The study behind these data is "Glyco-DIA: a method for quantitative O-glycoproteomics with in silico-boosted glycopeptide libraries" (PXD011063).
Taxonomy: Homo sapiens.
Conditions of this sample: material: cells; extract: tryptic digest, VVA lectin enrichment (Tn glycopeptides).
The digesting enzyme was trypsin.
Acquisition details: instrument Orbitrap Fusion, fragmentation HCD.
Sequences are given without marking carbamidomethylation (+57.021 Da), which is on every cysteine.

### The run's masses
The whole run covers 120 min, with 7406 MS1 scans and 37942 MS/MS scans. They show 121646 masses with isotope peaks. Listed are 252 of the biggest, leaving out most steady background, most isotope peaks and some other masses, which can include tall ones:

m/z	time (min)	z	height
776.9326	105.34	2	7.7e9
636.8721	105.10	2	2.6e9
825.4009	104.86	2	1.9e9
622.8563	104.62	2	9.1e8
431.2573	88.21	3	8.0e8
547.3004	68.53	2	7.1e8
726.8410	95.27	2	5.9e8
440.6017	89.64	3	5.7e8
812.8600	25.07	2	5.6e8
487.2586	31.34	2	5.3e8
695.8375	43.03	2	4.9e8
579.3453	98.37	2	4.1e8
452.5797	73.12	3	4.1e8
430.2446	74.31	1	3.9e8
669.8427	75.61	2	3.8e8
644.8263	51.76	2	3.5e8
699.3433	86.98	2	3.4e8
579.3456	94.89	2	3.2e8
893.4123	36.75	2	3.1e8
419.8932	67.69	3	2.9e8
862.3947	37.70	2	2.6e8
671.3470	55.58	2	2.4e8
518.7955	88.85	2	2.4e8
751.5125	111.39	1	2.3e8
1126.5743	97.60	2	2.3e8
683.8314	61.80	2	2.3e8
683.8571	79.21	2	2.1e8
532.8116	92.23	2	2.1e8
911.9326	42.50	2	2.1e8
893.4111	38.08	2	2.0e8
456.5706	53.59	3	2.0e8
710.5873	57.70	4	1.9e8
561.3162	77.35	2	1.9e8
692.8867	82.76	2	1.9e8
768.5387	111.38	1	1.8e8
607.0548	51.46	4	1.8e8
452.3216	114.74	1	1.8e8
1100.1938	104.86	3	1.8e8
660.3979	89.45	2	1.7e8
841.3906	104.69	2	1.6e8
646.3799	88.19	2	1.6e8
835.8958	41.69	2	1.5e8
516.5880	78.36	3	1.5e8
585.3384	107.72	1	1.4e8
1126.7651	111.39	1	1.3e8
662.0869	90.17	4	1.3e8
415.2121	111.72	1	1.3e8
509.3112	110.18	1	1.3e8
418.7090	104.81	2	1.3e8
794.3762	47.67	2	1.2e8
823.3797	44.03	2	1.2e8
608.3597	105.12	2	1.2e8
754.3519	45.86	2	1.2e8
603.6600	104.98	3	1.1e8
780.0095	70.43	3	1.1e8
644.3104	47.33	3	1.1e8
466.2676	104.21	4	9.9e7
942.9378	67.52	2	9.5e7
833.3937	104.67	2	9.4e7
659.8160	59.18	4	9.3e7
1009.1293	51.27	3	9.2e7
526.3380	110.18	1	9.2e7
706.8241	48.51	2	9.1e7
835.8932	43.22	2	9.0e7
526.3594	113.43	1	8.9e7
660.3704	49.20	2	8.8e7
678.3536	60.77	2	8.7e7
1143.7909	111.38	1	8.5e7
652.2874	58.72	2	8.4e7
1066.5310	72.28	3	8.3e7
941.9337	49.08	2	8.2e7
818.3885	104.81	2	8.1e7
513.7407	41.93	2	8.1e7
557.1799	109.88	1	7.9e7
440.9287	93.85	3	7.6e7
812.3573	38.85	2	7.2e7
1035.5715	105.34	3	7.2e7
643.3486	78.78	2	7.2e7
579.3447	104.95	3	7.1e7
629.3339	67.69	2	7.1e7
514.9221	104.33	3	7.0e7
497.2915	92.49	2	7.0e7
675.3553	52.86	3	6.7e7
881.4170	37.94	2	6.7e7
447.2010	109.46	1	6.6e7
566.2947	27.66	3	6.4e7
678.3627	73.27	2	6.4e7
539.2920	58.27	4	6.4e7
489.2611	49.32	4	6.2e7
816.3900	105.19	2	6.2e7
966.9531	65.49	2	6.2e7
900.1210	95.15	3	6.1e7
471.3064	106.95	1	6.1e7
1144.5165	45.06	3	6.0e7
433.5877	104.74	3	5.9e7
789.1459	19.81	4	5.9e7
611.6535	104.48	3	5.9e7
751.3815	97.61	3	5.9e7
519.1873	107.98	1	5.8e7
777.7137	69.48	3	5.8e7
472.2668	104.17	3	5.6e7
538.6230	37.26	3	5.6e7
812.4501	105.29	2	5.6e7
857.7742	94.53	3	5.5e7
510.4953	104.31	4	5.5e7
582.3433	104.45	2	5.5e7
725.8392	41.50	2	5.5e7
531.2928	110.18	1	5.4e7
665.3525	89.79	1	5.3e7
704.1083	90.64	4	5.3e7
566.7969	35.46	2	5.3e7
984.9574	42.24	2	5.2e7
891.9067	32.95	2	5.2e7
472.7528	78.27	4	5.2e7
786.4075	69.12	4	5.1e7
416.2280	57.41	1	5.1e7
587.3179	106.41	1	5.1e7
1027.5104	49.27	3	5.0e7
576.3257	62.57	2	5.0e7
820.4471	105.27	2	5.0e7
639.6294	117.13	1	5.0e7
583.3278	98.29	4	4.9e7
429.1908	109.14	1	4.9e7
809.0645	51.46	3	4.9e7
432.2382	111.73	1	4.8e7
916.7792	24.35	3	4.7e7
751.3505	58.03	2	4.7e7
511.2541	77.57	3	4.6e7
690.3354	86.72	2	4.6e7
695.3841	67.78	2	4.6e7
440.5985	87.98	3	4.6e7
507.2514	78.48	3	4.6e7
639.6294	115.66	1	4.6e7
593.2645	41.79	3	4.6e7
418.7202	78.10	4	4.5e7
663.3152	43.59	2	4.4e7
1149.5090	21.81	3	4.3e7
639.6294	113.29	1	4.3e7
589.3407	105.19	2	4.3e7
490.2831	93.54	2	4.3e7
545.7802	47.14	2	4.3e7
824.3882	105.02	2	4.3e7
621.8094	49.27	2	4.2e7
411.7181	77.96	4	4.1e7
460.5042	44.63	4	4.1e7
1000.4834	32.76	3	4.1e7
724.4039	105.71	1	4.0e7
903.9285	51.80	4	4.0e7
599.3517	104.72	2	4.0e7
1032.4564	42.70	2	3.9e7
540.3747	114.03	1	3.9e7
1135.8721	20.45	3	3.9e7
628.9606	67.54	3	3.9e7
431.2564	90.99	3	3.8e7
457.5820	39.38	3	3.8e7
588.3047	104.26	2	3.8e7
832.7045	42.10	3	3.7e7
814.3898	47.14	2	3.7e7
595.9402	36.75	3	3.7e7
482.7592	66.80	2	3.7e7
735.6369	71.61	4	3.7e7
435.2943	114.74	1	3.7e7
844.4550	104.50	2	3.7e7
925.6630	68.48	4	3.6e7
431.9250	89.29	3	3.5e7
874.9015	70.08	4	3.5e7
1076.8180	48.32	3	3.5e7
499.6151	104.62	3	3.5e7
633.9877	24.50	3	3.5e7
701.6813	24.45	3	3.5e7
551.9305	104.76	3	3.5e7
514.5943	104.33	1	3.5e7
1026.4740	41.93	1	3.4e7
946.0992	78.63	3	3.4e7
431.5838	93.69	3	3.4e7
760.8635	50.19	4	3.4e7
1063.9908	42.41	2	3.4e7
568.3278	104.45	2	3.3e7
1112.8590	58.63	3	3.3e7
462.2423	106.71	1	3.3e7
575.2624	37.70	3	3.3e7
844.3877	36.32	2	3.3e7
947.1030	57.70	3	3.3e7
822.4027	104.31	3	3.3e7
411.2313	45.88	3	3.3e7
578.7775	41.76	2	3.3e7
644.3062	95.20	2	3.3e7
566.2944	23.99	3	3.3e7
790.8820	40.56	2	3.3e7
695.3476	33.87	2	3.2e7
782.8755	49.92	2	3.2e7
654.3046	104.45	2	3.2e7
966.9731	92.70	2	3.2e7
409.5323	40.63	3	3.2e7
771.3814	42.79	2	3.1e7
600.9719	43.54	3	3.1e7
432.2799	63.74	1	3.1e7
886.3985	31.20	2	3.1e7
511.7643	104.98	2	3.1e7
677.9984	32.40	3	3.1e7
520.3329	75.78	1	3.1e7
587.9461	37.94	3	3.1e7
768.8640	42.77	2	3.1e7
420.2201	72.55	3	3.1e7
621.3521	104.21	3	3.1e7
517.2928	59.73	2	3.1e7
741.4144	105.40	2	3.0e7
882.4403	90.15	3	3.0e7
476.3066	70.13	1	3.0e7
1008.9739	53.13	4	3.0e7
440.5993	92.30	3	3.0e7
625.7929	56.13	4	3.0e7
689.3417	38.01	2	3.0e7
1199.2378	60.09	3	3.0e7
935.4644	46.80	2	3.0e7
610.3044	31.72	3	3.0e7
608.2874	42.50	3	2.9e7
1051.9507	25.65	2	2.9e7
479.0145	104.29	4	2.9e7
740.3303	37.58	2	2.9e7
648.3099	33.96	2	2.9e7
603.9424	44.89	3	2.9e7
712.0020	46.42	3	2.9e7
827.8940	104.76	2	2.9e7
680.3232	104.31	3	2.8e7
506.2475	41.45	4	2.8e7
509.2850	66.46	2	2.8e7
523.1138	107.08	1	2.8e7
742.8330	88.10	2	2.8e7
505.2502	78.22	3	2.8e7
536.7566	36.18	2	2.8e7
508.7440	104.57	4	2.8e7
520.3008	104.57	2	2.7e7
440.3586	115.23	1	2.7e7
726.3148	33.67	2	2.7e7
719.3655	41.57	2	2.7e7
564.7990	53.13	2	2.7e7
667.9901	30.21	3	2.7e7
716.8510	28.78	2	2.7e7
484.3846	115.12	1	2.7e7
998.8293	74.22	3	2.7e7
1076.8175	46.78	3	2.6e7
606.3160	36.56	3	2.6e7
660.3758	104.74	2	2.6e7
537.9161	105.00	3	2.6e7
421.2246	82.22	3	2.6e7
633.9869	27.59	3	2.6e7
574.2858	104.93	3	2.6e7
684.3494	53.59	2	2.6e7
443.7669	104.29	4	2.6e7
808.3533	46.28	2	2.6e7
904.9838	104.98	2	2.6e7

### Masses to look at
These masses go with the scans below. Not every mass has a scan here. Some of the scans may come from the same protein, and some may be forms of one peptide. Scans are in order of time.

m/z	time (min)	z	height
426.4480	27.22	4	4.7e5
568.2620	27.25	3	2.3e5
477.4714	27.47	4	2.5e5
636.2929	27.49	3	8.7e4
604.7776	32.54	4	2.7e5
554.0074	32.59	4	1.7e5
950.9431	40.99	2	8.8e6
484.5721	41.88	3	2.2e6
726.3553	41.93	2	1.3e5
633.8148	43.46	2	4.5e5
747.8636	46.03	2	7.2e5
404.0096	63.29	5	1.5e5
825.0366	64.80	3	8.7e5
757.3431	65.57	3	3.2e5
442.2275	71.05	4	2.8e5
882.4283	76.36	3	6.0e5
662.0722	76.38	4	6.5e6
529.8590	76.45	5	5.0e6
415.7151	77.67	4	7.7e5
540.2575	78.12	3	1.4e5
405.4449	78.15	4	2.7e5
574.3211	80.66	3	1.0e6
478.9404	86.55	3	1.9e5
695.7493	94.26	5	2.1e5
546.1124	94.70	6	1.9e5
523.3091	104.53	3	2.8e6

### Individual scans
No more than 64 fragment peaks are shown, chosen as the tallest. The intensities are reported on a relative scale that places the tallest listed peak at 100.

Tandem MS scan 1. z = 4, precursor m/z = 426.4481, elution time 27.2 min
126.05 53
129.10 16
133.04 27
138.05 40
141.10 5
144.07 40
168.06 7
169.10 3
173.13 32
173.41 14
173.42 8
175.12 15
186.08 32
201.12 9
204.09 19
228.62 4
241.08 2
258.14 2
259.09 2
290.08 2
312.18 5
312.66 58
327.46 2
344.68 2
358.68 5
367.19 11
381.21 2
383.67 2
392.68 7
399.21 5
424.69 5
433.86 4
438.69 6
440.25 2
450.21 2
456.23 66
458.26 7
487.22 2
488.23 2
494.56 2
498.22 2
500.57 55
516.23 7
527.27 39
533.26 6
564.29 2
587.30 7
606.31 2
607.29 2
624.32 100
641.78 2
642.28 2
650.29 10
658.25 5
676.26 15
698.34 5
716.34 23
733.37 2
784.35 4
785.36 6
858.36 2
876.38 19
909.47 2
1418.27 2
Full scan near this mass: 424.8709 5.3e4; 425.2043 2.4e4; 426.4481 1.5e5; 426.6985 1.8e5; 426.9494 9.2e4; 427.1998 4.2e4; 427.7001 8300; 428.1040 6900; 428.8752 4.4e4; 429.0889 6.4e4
Top hit: SLKEEECPAGSHR with O-linked sugar of composition HexNAc1 (+203.079 Da) (unlocalised) (fairly high)
Protein: Tumor necrosis factor receptor superfamily member 10D (TNFRSF10D, Q9UBN6)
Ion assignments: immonium C(cam) = 133.04, HexNAc fragment = 138.05, internal PA-CO = 141.10, HexNAc fragment = 144.07, HexNAc-2H2O = 168.06, internal PA = 169.10, a2 = 173.13, y1 = 175.12, HexNAc-H2O = 186.08, b2 = 201.12, HexNAc = 204.09, y4++ = 228.62, internal EE-H2O = 241.08, internal KE = 258.14, internal EE = 259.09, internal EC = 290.08, y2 = 312.18, y6++ = 312.66, b6++ = 358.68, y7-H2O++ = 383.67, y7++ = 392.68, y3 = 399.21, y11+++ = 433.86, b7++ = 438.69, b4-H2O = 440.25, internal PAGSH = 450.21, y4 = 456.23, b4 = 458.26, b8++ = 487.22, Y0+++ = 500.57, internal KEEE = 516.23, y5 = 527.27, b5 = 587.30, y6-H2O = 606.31, y6-NH3 = 607.29, y6 = 624.32, y11++ = 650.29, b6-H2O = 698.34, b6 = 716.34, y7 = 784.35, b7-H2O = 858.36, b7 = 876.38

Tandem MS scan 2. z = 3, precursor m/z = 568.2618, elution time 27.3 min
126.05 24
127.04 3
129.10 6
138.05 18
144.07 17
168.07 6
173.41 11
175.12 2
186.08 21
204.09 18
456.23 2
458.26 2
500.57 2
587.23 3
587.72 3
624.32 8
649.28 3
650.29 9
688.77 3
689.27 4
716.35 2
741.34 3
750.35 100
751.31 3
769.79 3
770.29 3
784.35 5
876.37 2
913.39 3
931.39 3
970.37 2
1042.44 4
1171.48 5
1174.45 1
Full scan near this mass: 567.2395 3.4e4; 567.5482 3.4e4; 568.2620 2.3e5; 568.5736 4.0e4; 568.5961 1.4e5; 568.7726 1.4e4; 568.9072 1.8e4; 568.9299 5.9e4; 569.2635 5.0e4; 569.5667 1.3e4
Top hit: SLKEEECPAGSHR and O-linked sugar of composition HexNAc1 (+203.079 Da), position not fixed by the fragments (fairly high)
Protein: Tumor necrosis factor receptor superfamily member 10D (TNFRSF10D, Q9UBN6)
Ion assignments: HexNAc fragment = 138.05, HexNAc fragment = 144.07, HexNAc-2H2O = 168.07, y1 = 175.12, HexNAc-H2O = 186.08, HexNAc = 204.09, y4 = 456.23, b4 = 458.26, Y0+++ = 500.57, y6 = 624.32, y11++ = 650.29, b6 = 716.35, Y0++ = 750.35, y7 = 784.35, b7 = 876.37, y8 = 913.39, y9 = 1042.44, y10 = 1171.48

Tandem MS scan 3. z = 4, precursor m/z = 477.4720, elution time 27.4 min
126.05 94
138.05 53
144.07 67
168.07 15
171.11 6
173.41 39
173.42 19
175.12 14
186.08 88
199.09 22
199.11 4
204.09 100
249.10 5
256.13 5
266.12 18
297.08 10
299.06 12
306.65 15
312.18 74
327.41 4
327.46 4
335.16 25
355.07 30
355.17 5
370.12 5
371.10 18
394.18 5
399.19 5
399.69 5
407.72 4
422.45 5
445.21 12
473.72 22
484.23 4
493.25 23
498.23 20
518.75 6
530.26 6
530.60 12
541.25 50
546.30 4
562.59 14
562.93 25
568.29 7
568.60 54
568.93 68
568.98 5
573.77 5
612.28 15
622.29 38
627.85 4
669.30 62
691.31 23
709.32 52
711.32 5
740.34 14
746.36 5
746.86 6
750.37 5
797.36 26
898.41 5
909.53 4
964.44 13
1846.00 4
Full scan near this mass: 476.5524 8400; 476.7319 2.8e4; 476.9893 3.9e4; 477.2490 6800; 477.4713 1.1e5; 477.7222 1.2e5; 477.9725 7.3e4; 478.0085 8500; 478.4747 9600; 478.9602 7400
Top hit: HQQVESPTGAGAGGDHR and O-linked sugar of composition HexNAc1 (+203.079 Da), position not fixed by the fragments (fairly high)
Protein: Fibronectin type III domain-containing protein 1 (FNDC1, Q4ZHG4)
Ion assignments: HexNAc fragment = 138.05, HexNAc fragment = 144.07, HexNAc-2H2O = 168.07, internal PT-CO = 171.11, y1 = 175.12, HexNAc-H2O = 186.08, internal PT = 199.11, HexNAc = 204.09, b2-NH3 = 249.10, internal PTG = 256.13, b2 = 266.12, y6++ = 306.65, y2 = 312.18, y7++ = 335.16, b6++ = 355.17, b3 = 394.18, y9++ = 399.19, b8-H2O++ = 445.21, b9-H2O++ = 473.72, y4 = 484.23, b4 = 493.25, y11++ = 498.23, y5 = 541.25, Y0+++ = 568.60, Y0+++ isotope = 568.93, y6 = 612.28, b5 = 622.29, y7 = 669.30, b6-H2O = 691.31, b6 = 709.32, y15-NH3++ = 711.32, y8 = 740.34, y9 = 797.36, y10 = 898.41, b9 = 964.44

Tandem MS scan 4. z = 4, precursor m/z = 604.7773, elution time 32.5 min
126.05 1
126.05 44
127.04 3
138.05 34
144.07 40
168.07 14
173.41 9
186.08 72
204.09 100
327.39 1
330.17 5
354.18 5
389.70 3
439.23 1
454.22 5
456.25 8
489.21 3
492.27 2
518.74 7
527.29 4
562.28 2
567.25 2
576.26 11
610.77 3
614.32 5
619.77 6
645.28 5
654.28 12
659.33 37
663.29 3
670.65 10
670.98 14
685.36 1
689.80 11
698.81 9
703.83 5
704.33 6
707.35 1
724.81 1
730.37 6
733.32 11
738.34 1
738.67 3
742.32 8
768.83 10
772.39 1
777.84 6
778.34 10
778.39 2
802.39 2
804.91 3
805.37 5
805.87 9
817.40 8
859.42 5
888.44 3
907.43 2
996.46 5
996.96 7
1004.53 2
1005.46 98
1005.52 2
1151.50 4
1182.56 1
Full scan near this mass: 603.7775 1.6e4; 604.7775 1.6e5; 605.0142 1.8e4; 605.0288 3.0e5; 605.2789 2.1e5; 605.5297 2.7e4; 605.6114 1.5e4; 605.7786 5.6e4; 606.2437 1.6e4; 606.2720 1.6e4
Top hit: RTPHSGAAEEDSSASAPPSR + O-linked sugar of composition HexNAc2 (+406.159 Da) (site open) (fairly high)
Protein: Fibronectin type III domain-containing protein 1 (FNDC1, Q4ZHG4)
Ion assignments: HexNAc fragment = 138.05, HexNAc fragment = 144.07, HexNAc-2H2O = 168.07, HexNAc-H2O = 186.08, HexNAc = 204.09, b7++ = 354.18, b8++ = 389.70, y4-NH3 = 439.23, b9++ = 454.22, y4 = 456.25, b4 = 492.27, b10++ = 518.74, y5 = 527.29, b11-H2O++ = 567.25, b11++ = 576.26, b12-H2O++ = 610.77, y6 = 614.32, b12++ = 619.77, b13-H2O++ = 654.28, b13++ = 663.29, Y0+++ = 670.65, Y0+++ isotope = 670.98, y7 = 685.36, b14-H2O++ = 689.80, b14++ = 698.81, b7 = 707.35, b15-H2O++ = 733.32, Y1+++ = 738.34, Y1+++ isotope = 738.67, b15++ = 742.32, b16-H2O++ = 768.83, y8 = 772.39, b16++ = 777.84, b16++ isotope = 778.34, b8 = 778.39, y9 = 859.42, b9 = 907.43, Y0++ = 1005.46, b11 = 1151.50

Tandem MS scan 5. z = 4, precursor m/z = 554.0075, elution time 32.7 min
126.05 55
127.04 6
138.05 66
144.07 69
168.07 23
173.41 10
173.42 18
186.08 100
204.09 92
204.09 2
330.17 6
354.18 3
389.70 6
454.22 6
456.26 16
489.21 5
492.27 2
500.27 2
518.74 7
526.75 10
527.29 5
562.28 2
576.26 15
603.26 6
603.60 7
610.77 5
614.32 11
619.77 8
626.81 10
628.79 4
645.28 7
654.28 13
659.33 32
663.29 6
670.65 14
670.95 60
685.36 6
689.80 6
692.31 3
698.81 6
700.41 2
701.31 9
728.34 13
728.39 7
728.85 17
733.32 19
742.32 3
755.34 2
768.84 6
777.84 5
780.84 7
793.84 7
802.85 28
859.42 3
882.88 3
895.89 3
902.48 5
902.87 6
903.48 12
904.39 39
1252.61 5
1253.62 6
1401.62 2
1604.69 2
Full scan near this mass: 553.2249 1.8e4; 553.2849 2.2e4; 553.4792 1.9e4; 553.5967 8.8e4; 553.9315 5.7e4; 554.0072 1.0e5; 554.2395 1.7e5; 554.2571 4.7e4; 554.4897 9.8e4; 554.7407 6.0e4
Top hit: RTPHSGAAEEDSSASAPPSR with O-linked sugar of composition HexNAc1 (+203.079 Da) (unlocalised) (fairly high)
Protein: Fibronectin type III domain-containing protein 1 (FNDC1, Q4ZHG4)
Ion assignments: HexNAc fragment = 138.05, HexNAc fragment = 144.07, HexNAc-2H2O = 168.07, HexNAc-H2O = 186.08, HexNAc = 204.09, b7++ = 354.18, b8++ = 389.70, b9++ = 454.22, y4 = 456.26, b4 = 492.27, b10++ = 518.74, y5 = 527.29, b11++ = 576.26, b12-H2O++ = 610.77, y6 = 614.32, b12++ = 619.77, b13-H2O++ = 654.28, b13++ = 663.29, Y0+++ = 670.65, y7 = 685.36, b14-H2O++ = 689.80, b14++ = 698.81, b15-H2O++ = 733.32, b15++ = 742.32, b16-H2O++ = 768.84, b16++ = 777.84, y9 = 859.42

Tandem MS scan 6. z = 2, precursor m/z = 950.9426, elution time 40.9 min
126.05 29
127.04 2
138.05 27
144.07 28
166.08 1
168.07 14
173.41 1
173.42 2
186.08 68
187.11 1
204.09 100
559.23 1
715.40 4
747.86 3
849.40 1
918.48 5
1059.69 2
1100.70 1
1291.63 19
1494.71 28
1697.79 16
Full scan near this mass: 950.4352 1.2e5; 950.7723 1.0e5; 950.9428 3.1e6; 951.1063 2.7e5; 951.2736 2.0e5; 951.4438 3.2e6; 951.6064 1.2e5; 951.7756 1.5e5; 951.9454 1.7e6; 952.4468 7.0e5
Top hit: none found

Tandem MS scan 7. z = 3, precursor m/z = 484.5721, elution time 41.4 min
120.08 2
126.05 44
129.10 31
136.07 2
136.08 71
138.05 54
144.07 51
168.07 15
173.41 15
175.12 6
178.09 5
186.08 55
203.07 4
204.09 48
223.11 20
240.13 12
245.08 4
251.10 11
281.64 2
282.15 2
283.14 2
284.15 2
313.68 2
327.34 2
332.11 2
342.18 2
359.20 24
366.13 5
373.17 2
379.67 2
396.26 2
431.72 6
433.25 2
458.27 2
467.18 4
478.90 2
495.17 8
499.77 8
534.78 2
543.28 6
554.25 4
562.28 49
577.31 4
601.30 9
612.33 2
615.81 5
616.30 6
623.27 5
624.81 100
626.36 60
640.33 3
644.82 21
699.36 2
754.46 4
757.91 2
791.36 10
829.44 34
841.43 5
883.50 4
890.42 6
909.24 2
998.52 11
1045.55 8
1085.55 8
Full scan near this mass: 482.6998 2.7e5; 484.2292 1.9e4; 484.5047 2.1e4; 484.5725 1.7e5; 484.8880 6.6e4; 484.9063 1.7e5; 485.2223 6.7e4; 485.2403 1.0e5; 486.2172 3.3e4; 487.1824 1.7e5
Top hit: YSDEKPAVPSR, carrying O-linked sugar of composition HexNAc1 (+203.079 Da) at an undetermined site (fairly high)
Protein: Layilin (LAYN, Q6UX15)
Ion assignments: immonium Y = 136.08, HexNAc fragment = 138.05, HexNAc fragment = 144.07, HexNAc-2H2O = 168.07, y1 = 175.12, HexNAc-H2O = 186.08, internal SD = 203.07, HexNAc = 204.09, a2 = 223.11, internal DE = 245.08, b2 = 251.10, y6++ = 313.68, internal SDE = 332.11, y3-NH3 = 342.18, y3 = 359.20, b3 = 366.13, internal DEK = 373.17, internal KPAV = 396.26, y8-H2O++ = 433.25, y4 = 458.27, a4 = 467.18, b4 = 495.17, y9++ = 499.77, y10++ = 543.28, b5 = 623.27, Y0++ = 624.81, y6 = 626.36, y7 = 754.46, b7 = 791.36, y8 = 883.50, b8 = 890.42, y9 = 998.52, y10 = 1085.55

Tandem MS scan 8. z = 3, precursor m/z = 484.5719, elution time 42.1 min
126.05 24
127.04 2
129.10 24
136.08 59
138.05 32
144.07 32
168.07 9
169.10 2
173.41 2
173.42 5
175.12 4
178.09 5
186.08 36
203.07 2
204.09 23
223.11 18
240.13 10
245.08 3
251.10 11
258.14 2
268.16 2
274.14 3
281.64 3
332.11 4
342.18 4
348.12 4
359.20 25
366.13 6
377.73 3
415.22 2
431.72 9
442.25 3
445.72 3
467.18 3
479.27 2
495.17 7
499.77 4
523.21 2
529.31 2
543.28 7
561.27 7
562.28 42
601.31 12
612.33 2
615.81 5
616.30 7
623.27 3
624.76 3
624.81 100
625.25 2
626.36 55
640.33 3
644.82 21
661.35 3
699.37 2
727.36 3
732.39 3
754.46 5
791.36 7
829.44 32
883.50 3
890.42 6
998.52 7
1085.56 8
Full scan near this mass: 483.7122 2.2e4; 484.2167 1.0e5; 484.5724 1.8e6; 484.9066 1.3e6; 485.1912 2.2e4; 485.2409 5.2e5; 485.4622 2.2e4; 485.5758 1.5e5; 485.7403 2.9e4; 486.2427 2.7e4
Top hit: YSDEKPAVPSR, carrying O-linked sugar of composition HexNAc1 (+203.079 Da) at an undetermined site (fairly high)
Protein: Layilin (LAYN, Q6UX15)
Ion assignments: immonium Y = 136.08, HexNAc fragment = 138.05, HexNAc fragment = 144.07, HexNAc-2H2O = 168.07, internal PA = 169.10, y1 = 175.12, HexNAc-H2O = 186.08, internal SD = 203.07, HexNAc = 204.09, a2 = 223.11, internal EK-H2O = 240.13, internal DE = 245.08, b2 = 251.10, internal EK = 258.14, internal PAV = 268.16, internal SDE = 332.11, y3-NH3 = 342.18, b3-H2O = 348.12, y3 = 359.20, b3 = 366.13, y7++ = 377.73, y8++ = 442.25, b8++ = 445.72, a4 = 467.18, b4 = 495.17, y9++ = 499.77, y5 = 529.31, y10++ = 543.28, b5 = 623.27, Y0++ = 624.81, y6 = 626.36, y7 = 754.46, b7 = 791.36, y8 = 883.50, b8 = 890.42, y9 = 998.52, y10 = 1085.56

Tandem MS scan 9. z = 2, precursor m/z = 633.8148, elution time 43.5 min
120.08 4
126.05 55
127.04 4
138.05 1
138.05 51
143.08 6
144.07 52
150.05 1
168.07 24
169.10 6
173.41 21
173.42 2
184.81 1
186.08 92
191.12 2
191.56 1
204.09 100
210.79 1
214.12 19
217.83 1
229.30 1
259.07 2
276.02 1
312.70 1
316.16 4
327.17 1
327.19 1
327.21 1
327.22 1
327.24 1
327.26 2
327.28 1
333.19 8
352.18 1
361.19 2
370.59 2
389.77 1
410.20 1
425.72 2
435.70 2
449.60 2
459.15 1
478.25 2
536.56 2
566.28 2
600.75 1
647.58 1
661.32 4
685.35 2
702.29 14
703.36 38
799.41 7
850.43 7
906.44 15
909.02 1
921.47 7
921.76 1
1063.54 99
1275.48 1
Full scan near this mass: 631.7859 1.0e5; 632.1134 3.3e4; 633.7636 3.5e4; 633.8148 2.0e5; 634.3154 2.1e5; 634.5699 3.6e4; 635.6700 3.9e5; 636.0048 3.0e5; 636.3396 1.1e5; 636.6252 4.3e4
Top hit: AAAFPQTTEK with O-linked sugar of composition HexNAc1 (+203.079 Da); the site is not settled (fairly high)
Protein: Zinc transporter ZIP6 (SLC39A6, Q13433)
Ion assignments: immonium F = 120.08, HexNAc fragment = 138.05, b2 = 143.08, HexNAc fragment = 144.07, HexNAc-2H2O = 168.07, HexNAc-H2O = 186.08, HexNAc = 204.09, b3 = 214.12, internal AFP = 316.16, internal PQT = 327.17, a4 = 333.19, y6++ = 352.18, b4 = 361.19, y7++ = 425.72, y4 = 478.25, y6-H2O = 685.35, y6 = 703.36, y7 = 850.43, y8 = 921.47, Y0 = 1063.54

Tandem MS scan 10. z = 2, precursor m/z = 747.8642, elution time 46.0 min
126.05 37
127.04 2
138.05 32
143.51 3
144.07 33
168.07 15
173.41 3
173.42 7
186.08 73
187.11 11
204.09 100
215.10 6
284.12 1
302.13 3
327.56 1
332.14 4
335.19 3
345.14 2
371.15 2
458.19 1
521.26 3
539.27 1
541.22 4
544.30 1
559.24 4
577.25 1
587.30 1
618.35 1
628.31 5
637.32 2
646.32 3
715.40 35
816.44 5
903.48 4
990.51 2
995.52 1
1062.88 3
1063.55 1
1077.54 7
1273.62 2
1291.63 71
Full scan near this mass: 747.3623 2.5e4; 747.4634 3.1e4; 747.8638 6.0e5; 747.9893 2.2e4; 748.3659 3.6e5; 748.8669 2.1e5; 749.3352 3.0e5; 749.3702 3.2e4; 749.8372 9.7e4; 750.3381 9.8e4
Top hit: DVSSSTPPSVTSK + O-linked sugar of composition HexNAc1 (+203.079 Da) (site open) (fairly high)
Protein: Zinc transporter ZIP6 (SLC39A6, Q13433)
Ion assignments: HexNAc fragment = 138.05, HexNAc fragment = 144.07, HexNAc-2H2O = 168.07, HexNAc-H2O = 186.08, a2 = 187.11, HexNAc = 204.09, b2 = 215.10, b3-H2O = 284.12, b3 = 302.13, y3 = 335.19, b4-H2O = 371.15, b5-H2O = 458.19, y11++ = 539.27, b6-H2O = 559.24, b6 = 577.25, y6 = 618.35, Y0++ = 646.32, y7 = 715.40, y8 = 816.44, y9 = 903.48, y10 = 990.51, y11 = 1077.54, Y0 = 1291.63

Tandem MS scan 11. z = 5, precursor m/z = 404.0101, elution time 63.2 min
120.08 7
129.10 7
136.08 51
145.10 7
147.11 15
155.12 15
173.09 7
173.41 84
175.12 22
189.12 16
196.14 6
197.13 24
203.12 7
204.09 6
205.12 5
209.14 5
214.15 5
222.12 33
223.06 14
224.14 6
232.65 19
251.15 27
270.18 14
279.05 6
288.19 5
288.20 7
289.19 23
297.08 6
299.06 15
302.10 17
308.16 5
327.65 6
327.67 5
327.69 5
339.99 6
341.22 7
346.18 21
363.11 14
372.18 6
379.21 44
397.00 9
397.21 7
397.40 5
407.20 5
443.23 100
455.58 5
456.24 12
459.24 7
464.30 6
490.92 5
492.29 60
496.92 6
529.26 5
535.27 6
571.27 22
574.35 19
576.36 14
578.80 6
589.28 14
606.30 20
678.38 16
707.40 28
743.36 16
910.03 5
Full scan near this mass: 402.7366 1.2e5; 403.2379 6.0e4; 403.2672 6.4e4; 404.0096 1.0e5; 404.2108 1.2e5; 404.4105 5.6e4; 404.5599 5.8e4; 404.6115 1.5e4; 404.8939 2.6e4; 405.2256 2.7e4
Top hit: QLTANTGHTIHVHYPGNR (fairly high)
Protein: E3 ubiquitin-protein ligase HUWE1 (HUWE1, Q7Z6Z7)
Ion assignments: immonium Y = 136.08, y1 = 175.12, a2 = 214.15, y4++ = 222.12, b2-H2O = 224.14, y3 = 346.18, y6++ = 372.18, b4-NH3 = 397.21, y4 = 443.23, y13+++ = 496.92, b11-H2O++ = 578.80, y5 = 606.30, y6 = 743.36

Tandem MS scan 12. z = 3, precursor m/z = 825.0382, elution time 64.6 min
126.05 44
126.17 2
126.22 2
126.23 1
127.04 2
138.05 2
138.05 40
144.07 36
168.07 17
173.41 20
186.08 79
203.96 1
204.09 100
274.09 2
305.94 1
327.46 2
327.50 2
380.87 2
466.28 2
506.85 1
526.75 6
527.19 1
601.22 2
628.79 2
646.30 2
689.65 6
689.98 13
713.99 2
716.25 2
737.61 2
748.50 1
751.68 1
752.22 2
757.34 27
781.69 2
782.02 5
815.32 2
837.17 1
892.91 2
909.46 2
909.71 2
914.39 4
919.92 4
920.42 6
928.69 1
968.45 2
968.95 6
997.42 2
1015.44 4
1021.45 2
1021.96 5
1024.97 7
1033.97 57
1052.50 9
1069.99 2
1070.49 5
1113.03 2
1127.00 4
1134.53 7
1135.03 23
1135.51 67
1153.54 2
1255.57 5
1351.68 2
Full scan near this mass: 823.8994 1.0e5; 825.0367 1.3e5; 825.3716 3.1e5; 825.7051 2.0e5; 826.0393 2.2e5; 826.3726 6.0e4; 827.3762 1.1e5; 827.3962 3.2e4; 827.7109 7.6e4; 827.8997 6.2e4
Top hit: MPGAEDDVVTPGTSEDRYK with O-linked sugar of composition HexNAc2 (+406.159 Da); the site is not settled (fairly high)
Protein: Podoplanin (PDPN, Q86YL7)
Ion assignments: HexNAc fragment = 138.05, HexNAc fragment = 144.07, HexNAc-2H2O = 168.07, HexNAc-H2O = 186.08, HexNAc = 204.09, y3 = 466.28, y9++ = 526.75, b6 = 601.22, Y0+++ = 689.65, Y0+++ isotope = 689.98, b7 = 716.25, Y1+++ = 757.34, b8 = 815.32, b9 = 914.39, y17++ = 919.92, y17++ isotope = 920.42, y18++ = 968.45, b10-H2O = 997.42, b10 = 1015.44, Y0++ = 1033.97, y9 = 1052.50, Y1++ = 1135.51, y10 = 1153.54, y12 = 1351.68

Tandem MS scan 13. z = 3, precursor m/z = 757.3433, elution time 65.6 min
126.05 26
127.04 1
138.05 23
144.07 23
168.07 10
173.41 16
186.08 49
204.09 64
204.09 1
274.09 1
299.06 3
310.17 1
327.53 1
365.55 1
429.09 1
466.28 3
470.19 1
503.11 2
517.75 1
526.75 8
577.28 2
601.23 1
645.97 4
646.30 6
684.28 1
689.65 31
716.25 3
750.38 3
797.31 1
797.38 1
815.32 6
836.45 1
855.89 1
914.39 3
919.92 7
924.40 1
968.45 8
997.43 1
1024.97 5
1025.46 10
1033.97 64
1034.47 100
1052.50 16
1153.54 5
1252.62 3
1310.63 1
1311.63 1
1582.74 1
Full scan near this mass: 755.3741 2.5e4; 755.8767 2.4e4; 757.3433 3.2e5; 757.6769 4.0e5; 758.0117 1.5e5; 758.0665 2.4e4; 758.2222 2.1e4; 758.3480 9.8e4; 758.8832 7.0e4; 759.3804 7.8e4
Top hit: MPGAEDDVVTPGTSEDRYK + O-linked sugar of composition HexNAc1 (+203.079 Da) (site open) (fairly high)
Protein: Podoplanin (PDPN, Q86YL7)
Ion assignments: HexNAc fragment = 138.05, HexNAc fragment = 144.07, HexNAc-2H2O = 168.07, HexNAc-H2O = 186.08, HexNAc = 204.09, y2 = 310.17, y3 = 466.28, internal PGAED = 470.19, y9-H2O++ = 517.75, y9++ = 526.75, y10++ = 577.28, b6 = 601.23, y18+++ = 645.97, y18+++ isotope = 646.30, Y0+++ = 689.65, b7 = 716.25, b8-H2O = 797.31, y6 = 797.38, b8 = 815.32, y15++ = 855.89, b9 = 914.39, y17++ = 919.92, y18++ = 968.45, b10-H2O = 997.43, Y0++ = 1033.97, Y0++ isotope = 1034.47, y9 = 1052.50, y10 = 1153.54, y11 = 1252.62

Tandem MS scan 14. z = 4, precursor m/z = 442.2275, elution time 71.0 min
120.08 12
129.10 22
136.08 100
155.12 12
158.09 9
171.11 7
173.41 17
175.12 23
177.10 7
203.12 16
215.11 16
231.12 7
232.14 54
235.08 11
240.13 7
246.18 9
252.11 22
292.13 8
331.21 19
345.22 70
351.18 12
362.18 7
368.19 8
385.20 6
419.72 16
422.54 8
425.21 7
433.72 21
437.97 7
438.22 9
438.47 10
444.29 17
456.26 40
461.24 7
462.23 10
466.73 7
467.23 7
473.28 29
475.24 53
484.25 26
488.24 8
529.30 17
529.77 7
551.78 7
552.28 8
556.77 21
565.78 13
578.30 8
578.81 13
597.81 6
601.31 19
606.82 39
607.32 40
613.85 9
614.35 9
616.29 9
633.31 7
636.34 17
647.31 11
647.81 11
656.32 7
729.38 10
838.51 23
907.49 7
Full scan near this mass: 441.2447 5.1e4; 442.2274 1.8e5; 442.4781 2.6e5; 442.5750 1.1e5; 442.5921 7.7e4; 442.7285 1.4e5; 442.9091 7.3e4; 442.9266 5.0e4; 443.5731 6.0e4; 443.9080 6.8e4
Top hit: NHVHQLHTYYQLGR (high)
Protein: Adhesion G protein-coupled receptor L3 (ADGRL3, Q9HAR2)
Ion assignments: immonium Y = 136.08, y1-NH3 = 158.09, internal LG = 171.11, y1 = 175.12, y2-NH3 = 215.11, y2 = 232.14, b2-NH3 = 235.08, b2 = 252.11, internal YQ = 292.13, y3 = 345.22, b3 = 351.18, b7-NH3++ = 425.21, b7++ = 433.72, prec-NH3++++ = 437.97, prec-NH3++++ isotope = 438.22, prec-NH3++++ 2nd isotope = 438.47, y4-NH3 = 456.26, internal YQLG = 462.23, y4 = 473.28, b8-H2O++ = 475.24, b8++ = 484.25, b4 = 488.24, b9-H2O++ = 556.77, b9++ = 565.78, b5 = 616.29, y5 = 636.34, b10++ = 647.31, b10++ isotope = 647.81, b6 = 729.38

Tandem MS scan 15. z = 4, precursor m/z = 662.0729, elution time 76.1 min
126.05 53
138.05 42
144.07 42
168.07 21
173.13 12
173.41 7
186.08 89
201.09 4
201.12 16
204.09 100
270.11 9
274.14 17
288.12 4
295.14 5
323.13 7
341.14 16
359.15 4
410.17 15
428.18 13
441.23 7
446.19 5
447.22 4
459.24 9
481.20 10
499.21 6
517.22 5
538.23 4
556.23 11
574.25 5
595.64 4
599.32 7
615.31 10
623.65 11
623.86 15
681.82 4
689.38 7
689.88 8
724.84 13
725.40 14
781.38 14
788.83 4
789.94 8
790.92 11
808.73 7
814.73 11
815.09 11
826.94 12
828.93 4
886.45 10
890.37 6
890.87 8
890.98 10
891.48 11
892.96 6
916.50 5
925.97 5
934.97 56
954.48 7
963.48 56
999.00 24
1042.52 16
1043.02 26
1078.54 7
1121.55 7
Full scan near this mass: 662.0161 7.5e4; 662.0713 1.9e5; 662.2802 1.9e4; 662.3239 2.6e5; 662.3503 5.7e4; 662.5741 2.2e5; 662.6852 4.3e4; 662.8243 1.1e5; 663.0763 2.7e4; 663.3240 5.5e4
Top hit: EASASAGPPILSGTCLTVDGHHHK with O-linked sugar of composition HexNAc1 (+203.079 Da) (unlocalised) (fairly high)
Protein: Cysteine-rich motor neuron 1 protein (CRIM1, Q9NZV1)
Ion assignments: HexNAc fragment = 138.05, HexNAc fragment = 144.07, HexNAc-2H2O = 168.07, internal LS-CO = 173.13, HexNAc-H2O = 186.08, b2 = 201.09, internal LS = 201.12, HexNAc = 204.09, b3-H2O = 270.11, b3 = 288.12, b4-H2O = 341.14, b4 = 359.15, b5-H2O = 428.18, b5 = 446.19, b6-H2O = 499.21, b6 = 517.22, b7-H2O = 556.23, b7 = 574.25, y5 = 615.31, y17+++ = 623.65, y13++ = 724.84, y14++ = 781.38, Y0+++ = 814.73, y16++ = 886.45, y17-H2O++ = 925.97, y17++ = 934.97, y18-H2O++ = 954.48, y18++ = 963.48, y19++ = 999.00, y20++ = 1042.52, y20++ isotope = 1043.02, y22++ = 1121.55

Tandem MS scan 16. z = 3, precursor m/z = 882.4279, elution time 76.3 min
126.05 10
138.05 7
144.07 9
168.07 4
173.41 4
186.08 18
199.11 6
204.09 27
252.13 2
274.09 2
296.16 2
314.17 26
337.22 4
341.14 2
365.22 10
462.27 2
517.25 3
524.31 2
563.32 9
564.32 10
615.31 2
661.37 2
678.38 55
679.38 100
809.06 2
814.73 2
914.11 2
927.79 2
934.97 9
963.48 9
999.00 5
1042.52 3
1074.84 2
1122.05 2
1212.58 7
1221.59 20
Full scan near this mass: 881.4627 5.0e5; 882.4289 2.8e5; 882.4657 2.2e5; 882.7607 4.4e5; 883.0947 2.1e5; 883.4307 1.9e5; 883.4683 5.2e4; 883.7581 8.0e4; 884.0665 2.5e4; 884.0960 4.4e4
Top hit: unassigned

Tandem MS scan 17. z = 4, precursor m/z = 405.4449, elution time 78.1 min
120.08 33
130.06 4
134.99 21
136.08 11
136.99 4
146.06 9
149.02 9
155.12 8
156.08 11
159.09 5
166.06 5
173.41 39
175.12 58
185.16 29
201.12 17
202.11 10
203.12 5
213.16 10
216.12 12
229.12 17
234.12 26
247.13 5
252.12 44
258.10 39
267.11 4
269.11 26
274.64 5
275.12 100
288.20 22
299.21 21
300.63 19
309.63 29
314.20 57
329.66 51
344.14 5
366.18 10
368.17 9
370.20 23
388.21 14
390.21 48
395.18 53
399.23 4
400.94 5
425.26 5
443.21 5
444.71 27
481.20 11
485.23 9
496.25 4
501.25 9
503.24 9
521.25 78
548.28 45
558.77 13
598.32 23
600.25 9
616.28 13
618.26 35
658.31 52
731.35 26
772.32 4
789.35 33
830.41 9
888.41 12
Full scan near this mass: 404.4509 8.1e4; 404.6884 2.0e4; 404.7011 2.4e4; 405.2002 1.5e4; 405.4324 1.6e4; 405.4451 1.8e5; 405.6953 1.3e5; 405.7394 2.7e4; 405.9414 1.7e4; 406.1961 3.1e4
Top hit: HHIDDLVMHMSQR (high)
Protein: Laminin subunit alpha-1 (LAMA1, P25391)
Ion assignments: y1 = 175.12, internal LV-CO = 185.16, internal ID-CO = 201.12, internal LV = 213.16, internal ID = 229.12, a2 = 247.13, b4++ = 252.12, internal MH = 269.11, b2 = 275.12, b5-H2O++ = 300.63, b5++ = 309.63, y5++ = 329.66, internal IDD = 344.14, b6++ = 366.18, internal VMH = 368.17, b3-H2O = 370.20, b3 = 388.21, y3 = 390.21, y6++ = 395.18, prec-H2O++++ = 400.94, internal DDLV = 443.21, y7++ = 444.71, internal HIDD = 481.20, y8++ = 501.25, b4 = 503.24, y4 = 521.25, y9++ = 558.77, b5-H2O = 600.25, y10++ = 616.28, b5 = 618.26, y5 = 658.31, b6 = 731.35, y6-NH3 = 772.32, y6 = 789.35, b7 = 830.41, y7 = 888.41

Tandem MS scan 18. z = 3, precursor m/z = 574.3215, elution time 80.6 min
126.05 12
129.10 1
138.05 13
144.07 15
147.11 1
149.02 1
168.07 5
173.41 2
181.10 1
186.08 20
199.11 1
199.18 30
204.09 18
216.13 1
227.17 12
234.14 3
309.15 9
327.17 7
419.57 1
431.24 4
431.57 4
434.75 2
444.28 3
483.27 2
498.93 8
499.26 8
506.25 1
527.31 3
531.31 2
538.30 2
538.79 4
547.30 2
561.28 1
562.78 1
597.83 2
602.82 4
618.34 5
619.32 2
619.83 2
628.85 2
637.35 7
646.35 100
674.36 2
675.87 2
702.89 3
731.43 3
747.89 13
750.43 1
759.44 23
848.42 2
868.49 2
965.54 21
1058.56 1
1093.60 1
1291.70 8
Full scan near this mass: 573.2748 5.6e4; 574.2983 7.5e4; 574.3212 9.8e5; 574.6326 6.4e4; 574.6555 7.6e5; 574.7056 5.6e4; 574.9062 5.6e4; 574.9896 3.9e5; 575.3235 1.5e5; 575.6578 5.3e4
Top hit: LLPTQPHLSSPLSK and O-linked sugar of composition HexNAc1 (+203.079 Da), position not fixed by the fragments (fairly high)
Protein: Fibronectin type III domain-containing protein 1 (FNDC1, Q4ZHG4)
Ion assignments: y1-H2O = 129.10, HexNAc fragment = 138.05, HexNAc fragment = 144.07, y1 = 147.11, HexNAc-2H2O = 168.07, internal PT-H2O = 181.10, HexNAc-H2O = 186.08, internal PT = 199.11, a2 = 199.18, HexNAc = 204.09, y2-H2O = 216.13, b2 = 227.17, y2 = 234.14, internal PTQ-H2O = 309.15, internal PTQ = 327.17, y12+++ = 431.24, y12+++ isotope = 431.57, y8++ = 434.75, y4 = 444.28, y9++ = 483.27, y5 = 531.31, y10-H2O++ = 538.30, y10-NH3++ = 538.79, y10++ = 547.30, internal PTQPH = 561.28, y11++ = 597.83, y6 = 618.34, y12-H2O++ = 637.35, y12++ = 646.35, internal PTQPHL = 674.36, y13++ = 702.89, y7 = 731.43, Y0++ = 759.44, y8 = 868.49, y9 = 965.54, y10 = 1093.60, y12 = 1291.70

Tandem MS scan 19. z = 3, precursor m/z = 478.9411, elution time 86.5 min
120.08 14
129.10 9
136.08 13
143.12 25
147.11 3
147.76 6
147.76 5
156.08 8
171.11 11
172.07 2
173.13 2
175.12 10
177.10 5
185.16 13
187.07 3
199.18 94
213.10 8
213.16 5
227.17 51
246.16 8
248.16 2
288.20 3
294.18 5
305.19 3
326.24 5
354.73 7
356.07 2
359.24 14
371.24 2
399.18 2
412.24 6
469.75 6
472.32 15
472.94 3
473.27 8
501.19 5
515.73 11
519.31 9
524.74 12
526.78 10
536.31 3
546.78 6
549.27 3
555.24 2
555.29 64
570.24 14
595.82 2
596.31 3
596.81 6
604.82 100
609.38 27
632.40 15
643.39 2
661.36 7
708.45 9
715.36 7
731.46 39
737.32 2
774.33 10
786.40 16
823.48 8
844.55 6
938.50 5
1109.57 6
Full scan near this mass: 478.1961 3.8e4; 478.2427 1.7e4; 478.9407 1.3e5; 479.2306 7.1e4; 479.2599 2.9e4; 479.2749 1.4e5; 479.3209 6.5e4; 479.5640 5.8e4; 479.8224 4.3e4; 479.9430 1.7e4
Top hit: LLVGNDDVHIIAR (high)
Protein: E3 ubiquitin-protein ligase HUWE1 (HUWE1, Q7Z6Z7)
Ion assignments: internal GN = 172.07, y1 = 175.12, internal LV-CO = 185.16, a2 = 199.18, internal LV = 213.16, b2 = 227.17, y2 = 246.16, y5++ = 305.19, b3 = 326.24, y6++ = 354.73, y3 = 359.24, y7++ = 412.24, y8++ = 469.75, y4 = 472.32, prec-H2O+++ = 472.94, y9++ = 526.78, y10-NH3++ = 546.78, y10++ = 555.29, y11-H2O++ = 595.82, y11-NH3++ = 596.31, y11++ = 604.82, y5 = 609.38, y12++ = 661.36, y6 = 708.45, y7 = 823.48, y8 = 938.50, y10 = 1109.57

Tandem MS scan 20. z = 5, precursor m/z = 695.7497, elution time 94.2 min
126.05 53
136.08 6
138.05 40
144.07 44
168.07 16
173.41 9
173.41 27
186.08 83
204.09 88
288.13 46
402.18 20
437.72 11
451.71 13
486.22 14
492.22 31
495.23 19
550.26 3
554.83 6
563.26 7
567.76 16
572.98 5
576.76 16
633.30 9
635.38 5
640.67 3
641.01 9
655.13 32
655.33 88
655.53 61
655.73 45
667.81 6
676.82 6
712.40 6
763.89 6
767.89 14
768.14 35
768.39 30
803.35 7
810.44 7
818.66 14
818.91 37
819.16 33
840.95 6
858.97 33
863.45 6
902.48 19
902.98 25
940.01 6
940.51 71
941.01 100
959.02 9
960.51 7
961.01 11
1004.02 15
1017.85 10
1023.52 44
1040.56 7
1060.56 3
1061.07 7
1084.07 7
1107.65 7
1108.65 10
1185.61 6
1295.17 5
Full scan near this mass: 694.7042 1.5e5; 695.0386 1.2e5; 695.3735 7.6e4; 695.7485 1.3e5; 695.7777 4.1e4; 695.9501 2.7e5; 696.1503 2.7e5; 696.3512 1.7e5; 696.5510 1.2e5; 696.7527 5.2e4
Top hit: unknown

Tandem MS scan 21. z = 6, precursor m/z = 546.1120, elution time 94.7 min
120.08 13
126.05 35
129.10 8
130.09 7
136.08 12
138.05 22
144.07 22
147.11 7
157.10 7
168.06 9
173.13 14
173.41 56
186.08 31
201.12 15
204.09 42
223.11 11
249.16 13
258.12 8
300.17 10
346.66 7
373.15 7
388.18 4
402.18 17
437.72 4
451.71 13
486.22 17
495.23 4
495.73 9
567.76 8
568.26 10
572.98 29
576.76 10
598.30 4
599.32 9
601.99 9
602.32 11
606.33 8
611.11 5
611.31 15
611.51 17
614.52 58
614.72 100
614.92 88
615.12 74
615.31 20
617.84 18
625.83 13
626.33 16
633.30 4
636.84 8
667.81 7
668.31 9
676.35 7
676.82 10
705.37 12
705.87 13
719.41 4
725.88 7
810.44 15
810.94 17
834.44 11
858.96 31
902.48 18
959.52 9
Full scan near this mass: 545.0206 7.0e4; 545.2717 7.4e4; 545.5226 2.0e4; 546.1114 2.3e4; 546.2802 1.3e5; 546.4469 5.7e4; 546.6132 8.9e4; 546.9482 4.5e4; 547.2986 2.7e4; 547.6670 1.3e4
Top hit: no peptide assigned

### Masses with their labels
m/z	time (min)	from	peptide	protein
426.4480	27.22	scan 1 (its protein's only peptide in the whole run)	SLKEEECPAGSHR, carrying O-linked sugar of composition HexNAc1 (+203.079 Da) at an undetermined site	TNFRSF10D (rests on one peptide)
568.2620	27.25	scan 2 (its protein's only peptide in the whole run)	SLKEEECPAGSHR with O-linked sugar of composition HexNAc1 (+203.079 Da); the site is not settled	TNFRSF10D (rests on one peptide)
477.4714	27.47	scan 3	HQQVESPTGAGAGGDHR with O-linked sugar of composition HexNAc1 (+203.079 Da); the site is not settled	FNDC1
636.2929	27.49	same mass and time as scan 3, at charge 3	HQQVESPTGAGAGGDHR with O-linked sugar of composition HexNAc1 (+203.079 Da) (unlocalised)	FNDC1
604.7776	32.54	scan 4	RTPHSGAAEEDSSASAPPSR plus O-linked sugar of composition HexNAc2 (+406.159 Da), site not determined	FNDC1
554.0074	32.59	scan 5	RTPHSGAAEEDSSASAPPSR and O-linked sugar of composition HexNAc1 (+203.079 Da), position not fixed by the fragments	FNDC1
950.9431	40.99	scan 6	unknown	-
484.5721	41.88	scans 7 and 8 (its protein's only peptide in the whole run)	YSDEKPAVPSR plus O-linked sugar of composition HexNAc1 (+203.079 Da), site not determined	LAYN (rests on one peptide)
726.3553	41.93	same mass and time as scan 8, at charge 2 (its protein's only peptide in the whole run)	YSDEKPAVPSR, carrying O-linked sugar of composition HexNAc1 (+203.079 Da) at an undetermined site	LAYN (rests on one peptide)
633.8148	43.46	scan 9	AAAFPQTTEK + O-linked sugar of composition HexNAc1 (+203.079 Da) (site open)	SLC39A6
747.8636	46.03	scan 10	DVSSSTPPSVTSK + O-linked sugar of composition HexNAc1 (+203.079 Da) (site open)	SLC39A6
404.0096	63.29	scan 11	QLTANTGHTIHVHYPGNR	HUWE1
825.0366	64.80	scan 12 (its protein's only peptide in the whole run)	MPGAEDDVVTPGTSEDRYK with O-linked sugar of composition HexNAc2 (+406.159 Da) (unlocalised)	PDPN (rests on one peptide)
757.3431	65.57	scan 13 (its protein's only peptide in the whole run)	MPGAEDDVVTPGTSEDRYK with O-linked sugar of composition HexNAc1 (+203.079 Da); the site is not settled	PDPN (rests on one peptide)
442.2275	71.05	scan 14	NHVHQLHTYYQLGR	ADGRL3
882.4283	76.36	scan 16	unknown	-
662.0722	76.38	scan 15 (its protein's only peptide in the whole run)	EASASAGPPILSGTCLTVDGHHHK with O-linked sugar of composition HexNAc1 (+203.079 Da); the site is not settled	CRIM1 (rests on one peptide)
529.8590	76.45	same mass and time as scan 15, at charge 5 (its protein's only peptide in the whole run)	EASASAGPPILSGTCLTVDGHHHK with O-linked sugar of composition HexNAc1 (+203.079 Da) (unlocalised)	CRIM1 (rests on one peptide)
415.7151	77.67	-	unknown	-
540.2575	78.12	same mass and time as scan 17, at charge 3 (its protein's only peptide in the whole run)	HHIDDLVMHMSQR	LAMA1 (rests on one peptide)
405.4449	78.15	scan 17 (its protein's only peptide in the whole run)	HHIDDLVMHMSQR	LAMA1 (rests on one peptide)
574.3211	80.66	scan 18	LLPTQPHLSSPLSK with O-linked sugar of composition HexNAc1 (+203.079 Da); the site is not settled	FNDC1
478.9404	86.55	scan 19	LLVGNDDVHIIAR	HUWE1
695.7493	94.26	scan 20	unknown	-
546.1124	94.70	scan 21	unknown	-
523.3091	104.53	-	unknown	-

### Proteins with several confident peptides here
- Scans 3, 4, 5 and 18: 3 peptides of Fibronectin type III domain-containing protein 1 (FNDC1, Q4ZHG4). These scans cover residues 699-718, 729-742 and 1110-1126 of its 1894 residues.
- Scans 9 and 10: 2 peptides of Zinc transporter ZIP6 (SLC39A6, Q13433). These scans cover residues 26-35 and 217-229 of its 755 residues.
- Scans 11 and 19: 2 peptides of E3 ubiquitin-protein ligase HUWE1 (HUWE1, Q7Z6Z7). These scans cover residues 2552-2569 and 2606-2618 of its 4374 residues.